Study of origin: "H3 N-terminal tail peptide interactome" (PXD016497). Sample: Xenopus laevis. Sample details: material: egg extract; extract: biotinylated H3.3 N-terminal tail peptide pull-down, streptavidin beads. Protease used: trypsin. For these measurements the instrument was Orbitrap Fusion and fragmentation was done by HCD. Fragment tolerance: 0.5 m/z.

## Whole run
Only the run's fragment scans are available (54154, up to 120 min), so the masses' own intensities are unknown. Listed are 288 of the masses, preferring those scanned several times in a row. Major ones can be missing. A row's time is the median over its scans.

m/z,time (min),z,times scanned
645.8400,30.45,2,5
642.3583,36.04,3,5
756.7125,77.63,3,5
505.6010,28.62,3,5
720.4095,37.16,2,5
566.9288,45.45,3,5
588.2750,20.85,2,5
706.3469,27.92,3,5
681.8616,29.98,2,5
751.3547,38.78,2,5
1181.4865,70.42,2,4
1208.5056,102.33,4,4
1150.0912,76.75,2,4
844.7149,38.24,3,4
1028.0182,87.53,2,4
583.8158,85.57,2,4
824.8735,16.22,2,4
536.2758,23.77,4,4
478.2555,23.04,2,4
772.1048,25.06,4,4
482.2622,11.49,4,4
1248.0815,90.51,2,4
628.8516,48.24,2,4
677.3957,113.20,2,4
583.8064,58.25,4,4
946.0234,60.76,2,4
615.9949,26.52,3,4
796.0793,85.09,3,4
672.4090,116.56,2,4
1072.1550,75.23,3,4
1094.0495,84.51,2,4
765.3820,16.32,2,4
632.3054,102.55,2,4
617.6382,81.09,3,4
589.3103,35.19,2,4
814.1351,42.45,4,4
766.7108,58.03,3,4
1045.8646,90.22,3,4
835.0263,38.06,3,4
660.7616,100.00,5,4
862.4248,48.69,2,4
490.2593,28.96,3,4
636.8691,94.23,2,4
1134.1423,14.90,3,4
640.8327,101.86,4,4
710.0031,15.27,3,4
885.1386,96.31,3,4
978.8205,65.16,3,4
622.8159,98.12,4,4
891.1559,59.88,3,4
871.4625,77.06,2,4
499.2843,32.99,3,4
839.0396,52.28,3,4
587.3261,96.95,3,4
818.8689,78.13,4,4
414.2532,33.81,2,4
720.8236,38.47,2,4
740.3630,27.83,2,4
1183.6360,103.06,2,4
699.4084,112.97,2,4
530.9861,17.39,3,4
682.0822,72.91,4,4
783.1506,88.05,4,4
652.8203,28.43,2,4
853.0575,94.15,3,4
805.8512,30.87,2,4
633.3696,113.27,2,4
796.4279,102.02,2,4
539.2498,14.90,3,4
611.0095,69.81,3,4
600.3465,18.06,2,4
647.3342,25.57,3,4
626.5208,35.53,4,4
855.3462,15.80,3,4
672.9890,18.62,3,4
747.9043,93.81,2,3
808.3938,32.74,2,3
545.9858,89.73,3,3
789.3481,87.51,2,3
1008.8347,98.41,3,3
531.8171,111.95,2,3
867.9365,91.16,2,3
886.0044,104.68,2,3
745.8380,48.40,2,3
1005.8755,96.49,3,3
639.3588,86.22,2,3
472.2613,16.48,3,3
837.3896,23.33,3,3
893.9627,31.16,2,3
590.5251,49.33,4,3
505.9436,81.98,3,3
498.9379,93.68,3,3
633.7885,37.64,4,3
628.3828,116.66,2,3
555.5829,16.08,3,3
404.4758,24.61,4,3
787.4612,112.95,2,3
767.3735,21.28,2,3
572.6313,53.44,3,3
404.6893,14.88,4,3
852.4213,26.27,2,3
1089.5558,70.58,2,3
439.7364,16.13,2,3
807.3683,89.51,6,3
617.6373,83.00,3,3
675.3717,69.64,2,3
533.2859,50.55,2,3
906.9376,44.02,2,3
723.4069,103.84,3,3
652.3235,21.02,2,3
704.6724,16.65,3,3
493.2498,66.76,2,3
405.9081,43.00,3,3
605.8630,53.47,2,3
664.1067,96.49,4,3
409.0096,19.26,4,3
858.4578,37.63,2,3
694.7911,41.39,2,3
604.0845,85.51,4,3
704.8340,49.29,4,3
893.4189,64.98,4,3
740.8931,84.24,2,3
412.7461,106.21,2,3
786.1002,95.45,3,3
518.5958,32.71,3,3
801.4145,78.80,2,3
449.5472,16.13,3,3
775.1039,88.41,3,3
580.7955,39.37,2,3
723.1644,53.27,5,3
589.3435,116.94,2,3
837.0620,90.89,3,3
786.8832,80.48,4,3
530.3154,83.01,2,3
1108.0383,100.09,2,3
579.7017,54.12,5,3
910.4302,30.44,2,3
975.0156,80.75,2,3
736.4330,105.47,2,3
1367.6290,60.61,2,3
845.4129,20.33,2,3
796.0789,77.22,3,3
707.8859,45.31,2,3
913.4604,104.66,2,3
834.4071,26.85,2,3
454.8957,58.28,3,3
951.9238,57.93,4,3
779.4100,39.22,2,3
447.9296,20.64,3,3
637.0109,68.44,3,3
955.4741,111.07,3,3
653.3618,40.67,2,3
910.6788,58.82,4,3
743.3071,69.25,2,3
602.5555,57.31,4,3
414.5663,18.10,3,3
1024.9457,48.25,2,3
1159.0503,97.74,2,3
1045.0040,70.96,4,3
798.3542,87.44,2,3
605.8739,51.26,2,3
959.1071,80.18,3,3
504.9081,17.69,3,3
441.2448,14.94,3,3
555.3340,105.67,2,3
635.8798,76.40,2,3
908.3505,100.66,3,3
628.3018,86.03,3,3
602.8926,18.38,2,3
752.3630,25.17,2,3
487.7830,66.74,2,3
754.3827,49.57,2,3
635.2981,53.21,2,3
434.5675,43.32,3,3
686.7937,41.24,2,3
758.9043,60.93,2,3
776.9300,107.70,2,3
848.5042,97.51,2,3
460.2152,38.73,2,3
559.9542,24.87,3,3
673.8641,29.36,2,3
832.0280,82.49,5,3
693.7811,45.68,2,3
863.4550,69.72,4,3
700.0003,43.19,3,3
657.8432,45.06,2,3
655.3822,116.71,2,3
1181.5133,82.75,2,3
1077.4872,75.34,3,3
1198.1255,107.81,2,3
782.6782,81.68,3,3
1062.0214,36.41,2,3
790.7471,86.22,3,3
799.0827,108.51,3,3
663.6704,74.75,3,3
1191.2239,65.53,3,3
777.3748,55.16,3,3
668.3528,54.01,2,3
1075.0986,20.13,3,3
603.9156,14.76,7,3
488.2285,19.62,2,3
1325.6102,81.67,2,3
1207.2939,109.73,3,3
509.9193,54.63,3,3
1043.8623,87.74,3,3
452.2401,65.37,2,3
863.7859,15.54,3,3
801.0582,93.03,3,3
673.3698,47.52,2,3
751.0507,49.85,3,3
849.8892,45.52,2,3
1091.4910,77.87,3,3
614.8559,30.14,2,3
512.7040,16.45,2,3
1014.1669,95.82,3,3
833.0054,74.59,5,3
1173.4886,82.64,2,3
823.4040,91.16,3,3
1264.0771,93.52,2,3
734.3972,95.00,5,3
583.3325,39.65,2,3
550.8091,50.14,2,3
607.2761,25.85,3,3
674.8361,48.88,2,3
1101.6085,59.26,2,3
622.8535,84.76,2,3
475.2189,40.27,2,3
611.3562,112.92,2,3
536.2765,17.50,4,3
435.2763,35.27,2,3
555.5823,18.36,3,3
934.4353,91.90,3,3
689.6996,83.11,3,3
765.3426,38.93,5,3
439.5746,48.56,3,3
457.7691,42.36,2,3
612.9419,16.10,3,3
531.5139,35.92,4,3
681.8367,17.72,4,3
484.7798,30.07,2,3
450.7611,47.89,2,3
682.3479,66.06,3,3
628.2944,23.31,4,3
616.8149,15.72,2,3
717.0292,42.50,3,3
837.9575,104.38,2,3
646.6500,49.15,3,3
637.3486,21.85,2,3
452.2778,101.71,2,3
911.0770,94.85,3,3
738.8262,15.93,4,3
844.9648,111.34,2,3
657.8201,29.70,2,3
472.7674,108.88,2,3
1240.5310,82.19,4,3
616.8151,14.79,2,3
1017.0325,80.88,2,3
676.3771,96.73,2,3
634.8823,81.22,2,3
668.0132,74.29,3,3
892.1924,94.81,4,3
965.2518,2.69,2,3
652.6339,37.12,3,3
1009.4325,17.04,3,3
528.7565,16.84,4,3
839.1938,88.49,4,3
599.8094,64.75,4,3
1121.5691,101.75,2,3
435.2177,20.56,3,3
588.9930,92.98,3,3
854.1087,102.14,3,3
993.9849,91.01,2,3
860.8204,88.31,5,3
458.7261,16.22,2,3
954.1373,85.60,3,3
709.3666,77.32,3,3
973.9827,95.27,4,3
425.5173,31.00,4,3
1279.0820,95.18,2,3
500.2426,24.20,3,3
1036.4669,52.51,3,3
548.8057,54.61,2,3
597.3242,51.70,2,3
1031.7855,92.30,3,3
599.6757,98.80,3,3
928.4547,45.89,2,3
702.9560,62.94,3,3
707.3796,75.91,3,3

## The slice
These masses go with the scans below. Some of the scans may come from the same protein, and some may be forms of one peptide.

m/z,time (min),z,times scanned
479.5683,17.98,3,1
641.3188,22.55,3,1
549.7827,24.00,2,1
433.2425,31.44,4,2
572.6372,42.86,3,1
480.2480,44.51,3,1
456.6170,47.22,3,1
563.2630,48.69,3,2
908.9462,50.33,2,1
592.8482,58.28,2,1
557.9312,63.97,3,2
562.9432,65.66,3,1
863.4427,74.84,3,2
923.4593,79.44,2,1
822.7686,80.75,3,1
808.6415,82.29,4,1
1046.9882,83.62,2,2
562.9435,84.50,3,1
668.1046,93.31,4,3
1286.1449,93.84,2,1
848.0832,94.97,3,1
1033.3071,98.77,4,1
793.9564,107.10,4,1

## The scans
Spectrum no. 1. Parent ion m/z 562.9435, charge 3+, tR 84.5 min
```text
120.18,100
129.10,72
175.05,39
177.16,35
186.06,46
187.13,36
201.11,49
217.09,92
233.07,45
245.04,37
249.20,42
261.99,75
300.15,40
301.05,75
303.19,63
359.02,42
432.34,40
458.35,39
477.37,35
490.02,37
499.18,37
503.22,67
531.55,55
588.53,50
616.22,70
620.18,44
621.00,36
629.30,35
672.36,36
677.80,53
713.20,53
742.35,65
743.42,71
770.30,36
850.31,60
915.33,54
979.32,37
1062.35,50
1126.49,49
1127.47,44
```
What it could be:
1. FNADIFESM[Oxidation]LAEKR	high, 99%
Fragment ions:
175.05: y1
261.99: b2
303.19: y2
490.02: y8^2
503.22: y4
616.22: y5
620.18: y10^2
677.80: y11^2
713.20: y12^2
770.30: y13^2
850.31: y7
979.32: y8
1126.49: y9

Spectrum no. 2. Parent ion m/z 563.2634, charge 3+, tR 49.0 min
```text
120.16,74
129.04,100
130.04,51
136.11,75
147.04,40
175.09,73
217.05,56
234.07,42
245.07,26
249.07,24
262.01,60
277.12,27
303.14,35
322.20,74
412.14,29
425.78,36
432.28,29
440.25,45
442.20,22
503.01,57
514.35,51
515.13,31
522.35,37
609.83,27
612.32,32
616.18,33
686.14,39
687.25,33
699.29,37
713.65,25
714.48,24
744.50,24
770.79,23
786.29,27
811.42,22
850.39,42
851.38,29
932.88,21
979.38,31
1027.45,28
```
What it could be:
1. FNADNFESM[Oxidation]LAEKR	high, 99%
Fragment ions:
175.09: y1
234.07: a2
245.07: b2-17
262.01: b2
303.14: y2
425.78: y7^2
432.28: y3
514.35: y13^3
616.18: y5
713.65: y12^2
770.79: y13^2
850.39: y7
851.38: y7 13C
979.38: y8

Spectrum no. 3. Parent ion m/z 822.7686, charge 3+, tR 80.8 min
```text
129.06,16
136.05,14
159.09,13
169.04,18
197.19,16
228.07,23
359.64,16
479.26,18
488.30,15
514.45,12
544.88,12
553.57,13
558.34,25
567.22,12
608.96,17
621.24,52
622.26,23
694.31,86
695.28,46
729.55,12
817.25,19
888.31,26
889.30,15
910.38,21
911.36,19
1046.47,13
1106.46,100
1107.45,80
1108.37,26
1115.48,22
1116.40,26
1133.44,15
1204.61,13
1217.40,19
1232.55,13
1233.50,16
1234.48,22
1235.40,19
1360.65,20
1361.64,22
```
What it could be:
1. RGPNPVPVASASVQPVTDPFAFGR	high, 99%
Fragment ions:
129.06: a1
359.64: b7^2
488.30: b10^2
558.34: b12-18^2
567.22: b12^2
621.24: b6
622.26: b6 13C
694.31: y6
695.28: y6 13C
729.55: b15^2
888.31: b9
889.30: b9 13C
910.38: y8
1046.47: b11
1106.46: y10
1107.45: y10 13C
1115.48: b12-18
1133.44: b12
1232.55: b13
1234.48: y11
1235.40: y11 13C
1360.65: b14
1361.64: b14 13C

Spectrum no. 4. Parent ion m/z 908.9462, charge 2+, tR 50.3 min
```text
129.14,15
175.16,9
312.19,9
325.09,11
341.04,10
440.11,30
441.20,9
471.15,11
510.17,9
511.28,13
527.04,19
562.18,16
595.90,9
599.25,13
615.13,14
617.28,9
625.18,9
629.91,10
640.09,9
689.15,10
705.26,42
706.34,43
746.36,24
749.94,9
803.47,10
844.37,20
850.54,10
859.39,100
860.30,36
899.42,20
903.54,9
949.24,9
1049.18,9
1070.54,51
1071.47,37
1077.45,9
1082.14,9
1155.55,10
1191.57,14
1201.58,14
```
What it could be:
1. QSSANQMPLNLAAESQK	fairly high, 90%
Fragment ions:
129.14: y1-18
471.15: b5-17
562.18: y5
599.25: b6-17
746.36: y7
844.37: b8
1070.54: y10
1201.58: y11

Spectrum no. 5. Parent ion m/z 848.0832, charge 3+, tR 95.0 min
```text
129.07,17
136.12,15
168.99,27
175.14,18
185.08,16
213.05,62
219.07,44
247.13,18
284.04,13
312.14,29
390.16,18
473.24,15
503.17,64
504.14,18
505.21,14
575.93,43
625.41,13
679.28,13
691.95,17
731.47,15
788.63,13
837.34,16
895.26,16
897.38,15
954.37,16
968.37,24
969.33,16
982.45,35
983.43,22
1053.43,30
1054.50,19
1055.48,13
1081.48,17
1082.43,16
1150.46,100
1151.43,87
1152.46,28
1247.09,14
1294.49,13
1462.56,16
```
What it could be:
1. VDKDYAFEIPDVPASSEYLEVR	fairly high, 90%
Fragment ions:
136.12: imm. Y
175.14: y1
575.93: y10^2
625.41: y11^2
679.28: y5
731.47: y13^2
895.26: y7
968.37: b8
969.33: b8 13C
982.45: y8
983.43: y8 13C
1053.43: y9
1054.50: y9 13C
1081.48: b9
1150.46: y10
1151.43: y10 13C

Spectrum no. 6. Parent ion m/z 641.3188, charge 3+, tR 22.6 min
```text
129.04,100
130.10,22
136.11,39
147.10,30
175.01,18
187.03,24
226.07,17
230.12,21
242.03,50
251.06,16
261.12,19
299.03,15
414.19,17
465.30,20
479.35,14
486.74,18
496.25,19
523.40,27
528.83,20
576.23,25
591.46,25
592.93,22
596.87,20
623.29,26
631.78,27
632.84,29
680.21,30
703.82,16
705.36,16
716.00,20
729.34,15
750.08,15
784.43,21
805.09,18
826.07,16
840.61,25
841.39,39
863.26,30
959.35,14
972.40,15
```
What it could be:
1. LQLHESQKDYSQGFGGK	high, 99%
Fragment ions:
129.04: y1-18
136.11: imm. Y
147.10: y1
187.03: y2-17
242.03: b2
261.12: y3
465.30: y5
486.74: b12^3
523.40: y14^3
576.23: y6-17
680.21: y7
716.00: y13^2
729.34: b12^2
784.43: y14^2
841.39: y15^2

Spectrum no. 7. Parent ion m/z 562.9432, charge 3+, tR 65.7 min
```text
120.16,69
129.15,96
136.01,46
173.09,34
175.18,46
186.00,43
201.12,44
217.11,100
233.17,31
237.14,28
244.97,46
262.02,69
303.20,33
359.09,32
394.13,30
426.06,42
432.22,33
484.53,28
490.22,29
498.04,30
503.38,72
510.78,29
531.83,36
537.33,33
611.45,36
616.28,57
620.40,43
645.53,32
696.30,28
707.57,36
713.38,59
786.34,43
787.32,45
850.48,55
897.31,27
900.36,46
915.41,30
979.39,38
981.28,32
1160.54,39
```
Same precursor as scan 1, but 19 min earlier. Recurring here: scan 1's y2, y4, y5, y7, y8, y8^2, y10^2 and y12^2.
What it could be:
1. FNADIFESM[Oxidation]LAEKR	high, 99%
Fragment ions:
120.16: imm. F
175.18: y1
262.02: b2
303.20: y2
426.06: y7^2
432.22: y3
490.22: y8^2
503.38: y4
616.28: y5
620.40: y10^2
713.38: y12^2
850.48: y7
979.39: y8

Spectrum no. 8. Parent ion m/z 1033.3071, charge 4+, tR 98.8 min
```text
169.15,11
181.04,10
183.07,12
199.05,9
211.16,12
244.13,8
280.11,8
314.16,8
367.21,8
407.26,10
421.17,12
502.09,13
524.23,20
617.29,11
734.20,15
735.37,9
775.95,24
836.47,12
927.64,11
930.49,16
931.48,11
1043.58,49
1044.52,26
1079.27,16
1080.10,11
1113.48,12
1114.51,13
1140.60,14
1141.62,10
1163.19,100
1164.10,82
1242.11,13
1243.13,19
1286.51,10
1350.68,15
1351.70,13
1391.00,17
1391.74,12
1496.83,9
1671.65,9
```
What it could be:
1. QNAPIPLPVPLPLPTVSAPAAPTSEPSTTTAPKEEKPEEK	fairly high, 90%
Fragment ions:
314.16: b3
502.09: y4
524.23: b5
734.20: b7
735.37: b7 13C
775.95: y22^3
836.47: y15^2
927.64: y27^3
930.49: b9
931.48: b9 13C
1043.58: y19^2
1079.27: y20^2
1113.48: y9
1114.51: y21^2
1140.60: b11
1141.62: b11 13C
1163.19: y22^2
1242.11: y24^2
1350.68: b13
1351.70: b13 13C
1391.00: y27^2
1671.65: y15

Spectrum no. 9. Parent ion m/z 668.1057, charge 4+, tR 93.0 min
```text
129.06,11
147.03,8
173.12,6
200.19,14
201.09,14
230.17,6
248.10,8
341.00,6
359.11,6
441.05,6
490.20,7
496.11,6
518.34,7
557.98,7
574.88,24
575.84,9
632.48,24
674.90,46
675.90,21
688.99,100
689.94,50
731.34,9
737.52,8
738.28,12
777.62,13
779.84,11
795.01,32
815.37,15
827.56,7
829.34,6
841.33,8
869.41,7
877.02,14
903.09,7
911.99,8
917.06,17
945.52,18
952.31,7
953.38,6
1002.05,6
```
What it could be: no reliable match

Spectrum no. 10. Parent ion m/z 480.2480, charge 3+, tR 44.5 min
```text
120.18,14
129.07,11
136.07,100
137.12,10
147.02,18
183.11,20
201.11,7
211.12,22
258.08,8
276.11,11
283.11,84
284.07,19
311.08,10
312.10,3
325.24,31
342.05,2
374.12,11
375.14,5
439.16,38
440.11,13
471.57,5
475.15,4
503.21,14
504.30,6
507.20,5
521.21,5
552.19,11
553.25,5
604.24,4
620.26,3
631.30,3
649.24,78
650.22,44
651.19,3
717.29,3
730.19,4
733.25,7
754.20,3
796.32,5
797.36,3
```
What it could be: unassigned

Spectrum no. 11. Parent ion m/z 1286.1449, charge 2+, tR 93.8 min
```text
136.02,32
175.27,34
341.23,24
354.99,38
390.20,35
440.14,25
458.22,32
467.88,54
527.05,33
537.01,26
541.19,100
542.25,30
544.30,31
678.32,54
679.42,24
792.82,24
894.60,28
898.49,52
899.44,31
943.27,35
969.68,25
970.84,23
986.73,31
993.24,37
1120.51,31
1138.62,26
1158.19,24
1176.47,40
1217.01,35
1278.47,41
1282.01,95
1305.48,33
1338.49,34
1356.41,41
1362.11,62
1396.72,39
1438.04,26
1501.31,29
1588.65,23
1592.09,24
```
What it could be:
1. [Gln->pyro-Glu]-QENLSIDTQYYLSQQVHPVVAR	fairly high, 90%
Fragment ions:
136.02: imm. Y
354.99: b3
440.14: a4
537.01: b5-18
541.19: y5
542.25: y5 13C
678.32: y6
679.42: y6 13C
1120.51: y10
1338.49: b11
1396.72: y12

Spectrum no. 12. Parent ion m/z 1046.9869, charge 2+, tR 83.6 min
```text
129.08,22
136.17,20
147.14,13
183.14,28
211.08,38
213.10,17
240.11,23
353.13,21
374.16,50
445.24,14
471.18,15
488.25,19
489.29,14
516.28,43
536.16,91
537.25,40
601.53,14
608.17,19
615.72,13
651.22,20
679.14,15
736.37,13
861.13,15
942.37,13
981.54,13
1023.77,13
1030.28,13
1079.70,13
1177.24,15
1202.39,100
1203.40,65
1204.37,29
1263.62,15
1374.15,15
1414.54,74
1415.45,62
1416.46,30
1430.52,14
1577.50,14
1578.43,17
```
What it could be:
1. AAPLYYPDPYGAYDPTYR	fairly high, 90%
Fragment ions:
136.17: imm. Y
240.11: b3
353.13: b4
488.25: a5
516.28: b5
536.16: y4
537.25: y4 13C
651.22: y5
679.14: b6
942.37: y8
1202.39: y10
1203.40: y10 13C
1414.54: y12
1415.45: y12 13C
1577.50: y13
1578.43: y13 13C

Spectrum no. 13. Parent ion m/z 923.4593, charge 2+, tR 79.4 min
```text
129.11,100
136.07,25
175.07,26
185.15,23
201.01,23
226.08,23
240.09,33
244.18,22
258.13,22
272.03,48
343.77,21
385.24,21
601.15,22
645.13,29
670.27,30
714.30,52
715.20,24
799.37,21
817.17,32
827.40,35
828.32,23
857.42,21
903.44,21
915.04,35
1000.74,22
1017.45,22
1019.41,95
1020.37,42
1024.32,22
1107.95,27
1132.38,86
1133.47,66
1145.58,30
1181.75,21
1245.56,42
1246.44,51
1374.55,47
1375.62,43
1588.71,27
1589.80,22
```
What it could be:
1. KEDVELIMNEMEIPR	high, 99%
Fragment ions:
175.07: y1
240.09: b2-18
258.13: b2
272.03: y2
385.24: y3
601.15: b5
645.13: y5
714.30: b6
715.20: b6 13C
799.37: a7
827.40: b7
828.32: b7 13C
1019.41: y8
1020.37: y8 13C
1132.38: y9
1133.47: y9 13C
1245.56: y10
1374.55: y11
1375.62: y11 13C
1588.71: y13
1589.80: y13 13C

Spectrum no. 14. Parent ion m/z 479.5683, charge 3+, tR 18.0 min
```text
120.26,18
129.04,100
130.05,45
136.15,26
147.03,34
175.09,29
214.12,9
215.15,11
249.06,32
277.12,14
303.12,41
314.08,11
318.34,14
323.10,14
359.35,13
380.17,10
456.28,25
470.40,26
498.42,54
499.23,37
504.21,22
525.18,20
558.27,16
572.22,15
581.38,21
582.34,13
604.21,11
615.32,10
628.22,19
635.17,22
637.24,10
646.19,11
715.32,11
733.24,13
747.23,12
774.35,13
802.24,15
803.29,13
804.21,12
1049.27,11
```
What it could be:
1. GRLEGDSSHGFFK	high, 99%
Fragment ions:
120.26: imm. F
129.04: y1-18
147.03: y1
214.12: b2
277.12: y2-17
318.34: y5^2
456.28: b4
470.40: b9^2
498.42: y4 or b10^2
572.22: b11^2
628.22: b6
635.17: y5
646.19: b12^2
715.32: b7
802.24: b8

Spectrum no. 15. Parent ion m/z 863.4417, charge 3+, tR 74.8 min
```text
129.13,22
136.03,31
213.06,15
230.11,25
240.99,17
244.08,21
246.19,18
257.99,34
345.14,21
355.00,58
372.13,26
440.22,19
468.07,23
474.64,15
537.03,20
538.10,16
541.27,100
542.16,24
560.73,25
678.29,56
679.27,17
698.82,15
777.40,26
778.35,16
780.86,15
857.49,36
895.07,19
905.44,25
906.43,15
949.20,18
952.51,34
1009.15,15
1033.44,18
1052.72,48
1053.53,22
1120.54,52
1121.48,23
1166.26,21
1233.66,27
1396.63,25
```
Compared with scan 11, the neutral mass is about 17.03 Da heavier. The peaks in common include scan 11's y5, y6, y10 and y12. Moved by the same mass: that scan's b3 to 372.13.
What it could be:
1. QENLSIDTQYYLSQQVHPVVAR	high, 99%
Fragment ions:
136.03: imm. Y
230.11: a2
240.99: b2-17
246.19: y2
257.99: b2
345.14: y3
355.00: b3-17
372.13: b3
468.07: b4-17
541.27: y5
542.16: y5 13C
560.73: y10^2
678.29: y6
679.27: y6 13C
698.82: y12^2
777.40: y7
780.86: y13^2
857.49: p-18^3
895.07: y15^2
905.44: y8
952.51: y16^2
1009.15: y17^2
1033.44: y9
1052.72: y18^2
1120.54: y10
1121.48: y10 13C
1166.26: y20^2
1233.66: y11
1396.63: y12

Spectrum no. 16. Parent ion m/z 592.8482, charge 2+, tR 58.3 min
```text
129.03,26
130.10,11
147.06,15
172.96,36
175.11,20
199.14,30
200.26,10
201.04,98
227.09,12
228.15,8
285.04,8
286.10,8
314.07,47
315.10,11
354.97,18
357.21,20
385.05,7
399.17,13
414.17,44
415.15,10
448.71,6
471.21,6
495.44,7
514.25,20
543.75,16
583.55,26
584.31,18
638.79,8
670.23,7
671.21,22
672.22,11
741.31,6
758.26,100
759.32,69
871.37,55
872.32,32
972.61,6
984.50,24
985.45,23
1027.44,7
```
What it could be:
1. AELISSAVGPLK	high, 99%
Fragment ions:
129.03: y1-18
147.06: y1
172.96: a2
201.04: b2
314.07: b3
357.21: y3
399.17: a4
414.17: y4
415.15: y4 13C
514.25: b5
671.21: y7
741.31: y8-17
758.26: y8
871.37: y9
872.32: y9 13C
984.50: y10

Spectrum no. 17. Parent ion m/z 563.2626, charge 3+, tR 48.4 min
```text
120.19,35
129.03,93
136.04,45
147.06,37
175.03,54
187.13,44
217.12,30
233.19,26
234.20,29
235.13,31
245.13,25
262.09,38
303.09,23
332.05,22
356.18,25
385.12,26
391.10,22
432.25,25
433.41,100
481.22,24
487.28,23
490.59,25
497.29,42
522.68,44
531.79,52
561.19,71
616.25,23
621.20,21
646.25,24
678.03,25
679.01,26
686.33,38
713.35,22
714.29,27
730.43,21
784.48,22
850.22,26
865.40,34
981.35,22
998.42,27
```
Same precursor as scan 2. The peaks in common include that scan's b2, y1, y2, y3, y5 and y7.
What it could be:
1. FNADNFESM[Oxidation]LAEKR	high, 99%
Fragment ions:
120.19: imm. F
175.03: y1
234.20: a2
245.13: b2-17
262.09: b2
303.09: y2
432.25: y3
481.22: y8-18^2
490.59: y8^2
616.25: y5
621.20: y10^2
714.29: y12^2
850.22: y7

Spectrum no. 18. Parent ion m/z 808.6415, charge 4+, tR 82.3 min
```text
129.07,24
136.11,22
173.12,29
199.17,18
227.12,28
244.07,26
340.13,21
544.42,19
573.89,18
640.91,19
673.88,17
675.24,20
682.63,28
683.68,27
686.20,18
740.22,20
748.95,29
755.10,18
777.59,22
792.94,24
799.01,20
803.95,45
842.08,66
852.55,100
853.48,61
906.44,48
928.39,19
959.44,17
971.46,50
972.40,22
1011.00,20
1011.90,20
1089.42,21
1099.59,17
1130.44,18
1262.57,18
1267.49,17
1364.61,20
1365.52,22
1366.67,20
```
What it could be:
1. EAPSTQKGEDQDEIPELPHSDLEMGILPR	fairly high, 90%
Fragment ions:
173.12: a2
686.20: y6
803.95: y14^2
852.55: y15^2
928.39: b9 or y8
1130.44: y10
1267.49: y11
1364.61: y12

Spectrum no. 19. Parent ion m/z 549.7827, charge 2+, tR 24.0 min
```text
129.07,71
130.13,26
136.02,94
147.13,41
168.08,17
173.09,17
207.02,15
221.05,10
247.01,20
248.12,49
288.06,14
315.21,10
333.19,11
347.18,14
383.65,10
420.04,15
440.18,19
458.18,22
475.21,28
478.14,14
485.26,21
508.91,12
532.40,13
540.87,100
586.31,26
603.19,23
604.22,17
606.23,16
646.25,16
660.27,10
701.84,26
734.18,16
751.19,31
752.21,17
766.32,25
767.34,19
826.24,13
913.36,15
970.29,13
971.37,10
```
What it could be:
1. QGFYQQVTK	high, 99%
Fragment ions:
129.07: y1-18
136.02: imm. Y
147.13: y1
168.08: b2-18
248.12: y2
333.19: b3
347.18: y3
383.65: y6^2
458.18: y4-17
475.21: y4
478.14: b4-18
540.87: p-18^2
603.19: y5
606.23: b5-18
734.18: b6-18
766.32: y6
913.36: y7
970.29: y8

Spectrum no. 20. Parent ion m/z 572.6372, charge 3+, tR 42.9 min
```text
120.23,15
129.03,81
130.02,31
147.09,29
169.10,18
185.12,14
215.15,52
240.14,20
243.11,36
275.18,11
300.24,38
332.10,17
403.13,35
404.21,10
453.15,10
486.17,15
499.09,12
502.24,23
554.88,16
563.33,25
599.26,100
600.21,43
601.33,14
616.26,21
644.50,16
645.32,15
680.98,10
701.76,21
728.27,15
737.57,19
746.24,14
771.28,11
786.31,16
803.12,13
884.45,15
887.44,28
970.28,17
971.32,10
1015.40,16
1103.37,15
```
What it could be:
1. IELEKGNDAFPVAGQK	high, 99%
Fragment ions:
129.03: y1-18
147.09: y1
215.15: a2
243.11: b2
275.18: y2
300.24: y6^2
332.10: y3
403.13: y4
404.21: y4 13C
486.17: b9^2 or y14-18^3
502.24: y5
599.26: y6
600.21: y6 13C
616.26: y12^2
680.98: y13^2
728.27: y14-18^2 or y7-18
737.57: y14^2
746.24: y7
970.28: b9
971.32: b9 13C
1103.37: y11

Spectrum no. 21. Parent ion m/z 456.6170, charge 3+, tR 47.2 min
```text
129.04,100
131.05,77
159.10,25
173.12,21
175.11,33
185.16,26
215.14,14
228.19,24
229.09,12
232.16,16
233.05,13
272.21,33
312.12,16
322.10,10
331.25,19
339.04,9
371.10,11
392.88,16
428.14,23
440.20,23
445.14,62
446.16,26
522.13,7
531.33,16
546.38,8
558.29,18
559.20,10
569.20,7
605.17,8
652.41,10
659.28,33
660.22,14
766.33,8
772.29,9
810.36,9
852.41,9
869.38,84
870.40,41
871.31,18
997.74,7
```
What it could be:
1. SALVKPITINVGR	high, 99%
Fragment ions:
131.05: a2
159.10: b2
175.11: y1
215.14: y2-17
232.16: y2
272.21: b3
331.25: y3
371.10: b4
445.14: y4
446.16: y4 13C
558.29: y5
569.20: b11^2
659.28: y6
660.22: y6 13C
810.36: b8
869.38: y8
870.40: y8 13C
997.74: y9

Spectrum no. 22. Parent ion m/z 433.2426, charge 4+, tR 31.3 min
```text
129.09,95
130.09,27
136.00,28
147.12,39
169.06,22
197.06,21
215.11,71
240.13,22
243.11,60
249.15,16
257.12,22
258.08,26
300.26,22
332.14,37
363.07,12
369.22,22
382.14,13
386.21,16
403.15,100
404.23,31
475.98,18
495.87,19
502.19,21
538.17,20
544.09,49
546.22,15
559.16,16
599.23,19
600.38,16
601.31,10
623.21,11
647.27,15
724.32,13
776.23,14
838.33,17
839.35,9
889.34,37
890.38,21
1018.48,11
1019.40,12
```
What it could be:
1. IELEKGKDAFPVAGQK	high, 99%
Fragment ions:
129.09: y1-18
147.12: y1
215.11: a2
243.11: b2
257.12: y2-18
258.08: y2-17
300.26: y6^2
332.14: y3
386.21: y4-17
403.15: y4
404.23: y4 13C
502.19: y5
559.16: y11^2
599.23: y6
623.21: y12^2

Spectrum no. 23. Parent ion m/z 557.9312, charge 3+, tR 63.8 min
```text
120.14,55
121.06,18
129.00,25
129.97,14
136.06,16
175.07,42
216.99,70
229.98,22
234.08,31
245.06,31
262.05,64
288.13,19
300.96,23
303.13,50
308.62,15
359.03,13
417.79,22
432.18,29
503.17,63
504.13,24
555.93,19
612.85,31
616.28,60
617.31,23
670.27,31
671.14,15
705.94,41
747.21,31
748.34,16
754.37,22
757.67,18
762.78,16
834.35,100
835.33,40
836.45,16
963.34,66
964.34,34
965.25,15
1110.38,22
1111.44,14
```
Compared with scan 17, this peptide measures about 15.99 Da lighter. Shared peaks include scan 17's b2, y1, y2, y3 and y5. Moved by the same mass, divided by the ion's charge: that scan's y7 to 834.35, y10^2 to 612.85, y12^2 to 705.94.
What it could be:
1. FNADNFESMLAEKR	high, 99%
Fragment ions:
120.14: imm. F
175.07: y1
234.08: a2
262.05: b2
303.13: y2
308.62: y5^2
417.79: y7^2
432.18: y3
503.17: y4
504.13: y4 13C
555.93: y9^2
612.85: y10^2
616.28: y5
617.31: y5 13C
670.27: y11^2
705.94: y12^2
747.21: y6
748.34: y6 13C
762.78: y13^2
834.35: y7
835.33: y7 13C
963.34: y8
964.34: y8 13C
1110.38: y9
1111.44: y9 13C

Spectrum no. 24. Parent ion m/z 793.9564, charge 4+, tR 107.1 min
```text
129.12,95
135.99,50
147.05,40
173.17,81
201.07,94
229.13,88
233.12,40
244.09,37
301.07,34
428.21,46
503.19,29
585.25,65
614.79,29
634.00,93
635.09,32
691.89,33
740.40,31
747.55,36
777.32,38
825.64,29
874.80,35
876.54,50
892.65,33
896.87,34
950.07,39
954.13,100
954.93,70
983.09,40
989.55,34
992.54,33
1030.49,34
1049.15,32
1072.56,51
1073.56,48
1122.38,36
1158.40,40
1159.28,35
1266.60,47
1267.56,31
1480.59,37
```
What it could be:
1. VEAVVTRPDQVSVVKDLAPPPVVVLSLSMK	fairly high, 90%
Fragment ions:
129.12: y1-18
147.05: y1
201.07: a2
229.13: b2
585.25: y11^2
634.00: y12^2
740.40: b14^2
777.32: y7
876.54: y8
892.65: y25^3
896.87: y17^2
954.13: b18^2
1072.56: y10
1266.60: y12
1267.56: y12 13C

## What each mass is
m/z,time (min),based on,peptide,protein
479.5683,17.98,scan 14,GRLEGDSSHGFFK,sec16a.S
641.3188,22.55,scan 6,LQLHESQKDYSQGFGGK,cttn.S
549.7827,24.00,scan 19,QGFYQQVTK,sec16a.S
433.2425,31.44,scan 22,IELEKGKDAFPVAGQK,a variant or close relative of rad23b.S
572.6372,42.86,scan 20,IELEKGNDAFPVAGQK,rad23b.S
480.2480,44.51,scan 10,unlabelled,-
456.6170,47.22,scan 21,SALVKPITINVGR,ddx41.L
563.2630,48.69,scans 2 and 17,FNADNFESM[Oxidation]LAEKR,rpl10.S
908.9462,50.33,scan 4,QSSANQMPLNLAAESQK,sec16a.S
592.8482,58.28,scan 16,AELISSAVGPLK,pola1
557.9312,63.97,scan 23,FNADNFESMLAEKR,rpl10.S
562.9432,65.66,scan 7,FNADIFESM[Oxidation]LAEKR,a variant or close relative of rpl10.S
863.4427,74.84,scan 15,QENLSIDTQYYLSQQVHPVVAR,pola1
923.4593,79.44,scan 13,KEDVELIMNEMEIPR,hypk.S
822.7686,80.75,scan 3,RGPNPVPVASASVQPVTDPFAFGR,sec16a.S
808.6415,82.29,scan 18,EAPSTQKGEDQDEIPELPHSDLEMGILPR,pola1
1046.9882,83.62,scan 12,AAPLYYPDPYGAYDPTYR,sec16a.S
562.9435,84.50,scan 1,FNADIFESM[Oxidation]LAEKR,a variant or close relative of rpl10.S
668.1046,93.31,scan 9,unlabelled,-
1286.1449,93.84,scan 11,[Gln->pyro-Glu]-QENLSIDTQYYLSQQVHPVVAR,pola1
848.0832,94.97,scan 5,VDKDYAFEIPDVPASSEYLEVR,pola1
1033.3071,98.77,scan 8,QNAPIPLPVPLPLPTVSAPAAPTSEPSTTTAPKEEKPEEK,a variant or close relative of rad23b.S
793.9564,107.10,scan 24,VEAVVTRPDQVSVVKDLAPPPVVVLSLSMK,pola1

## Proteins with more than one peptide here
- Scans 1, 2, 7, 17 and 23: 2 peptides of Rpl10-prov protein (rpl10.S, Q7ZXK4) or of its close relatives.
- Scans 3, 4, 12, 14 and 19: 5 peptides of Protein transport protein sec16 (sec16a.S, A0A8J0TMI3). These scans cover residues 29-52, 537-549, 907-923, 1017-1025 and 1165-1182 of its 2364 residues.
- Scans 5, 11, 15, 16, 18 and 24: 5 peptides of DNA polymerase alpha catalytic subunit (pola1, Q9DE46). These scans cover residues 227-238, 435-456, 516-545, 881-909 and 1197-1218 of its 1458 residues.
- Scans 8, 20 and 22: 3 peptides of UV excision repair protein RAD23 (rad23b.S, Q7ZT10) or of its close relatives.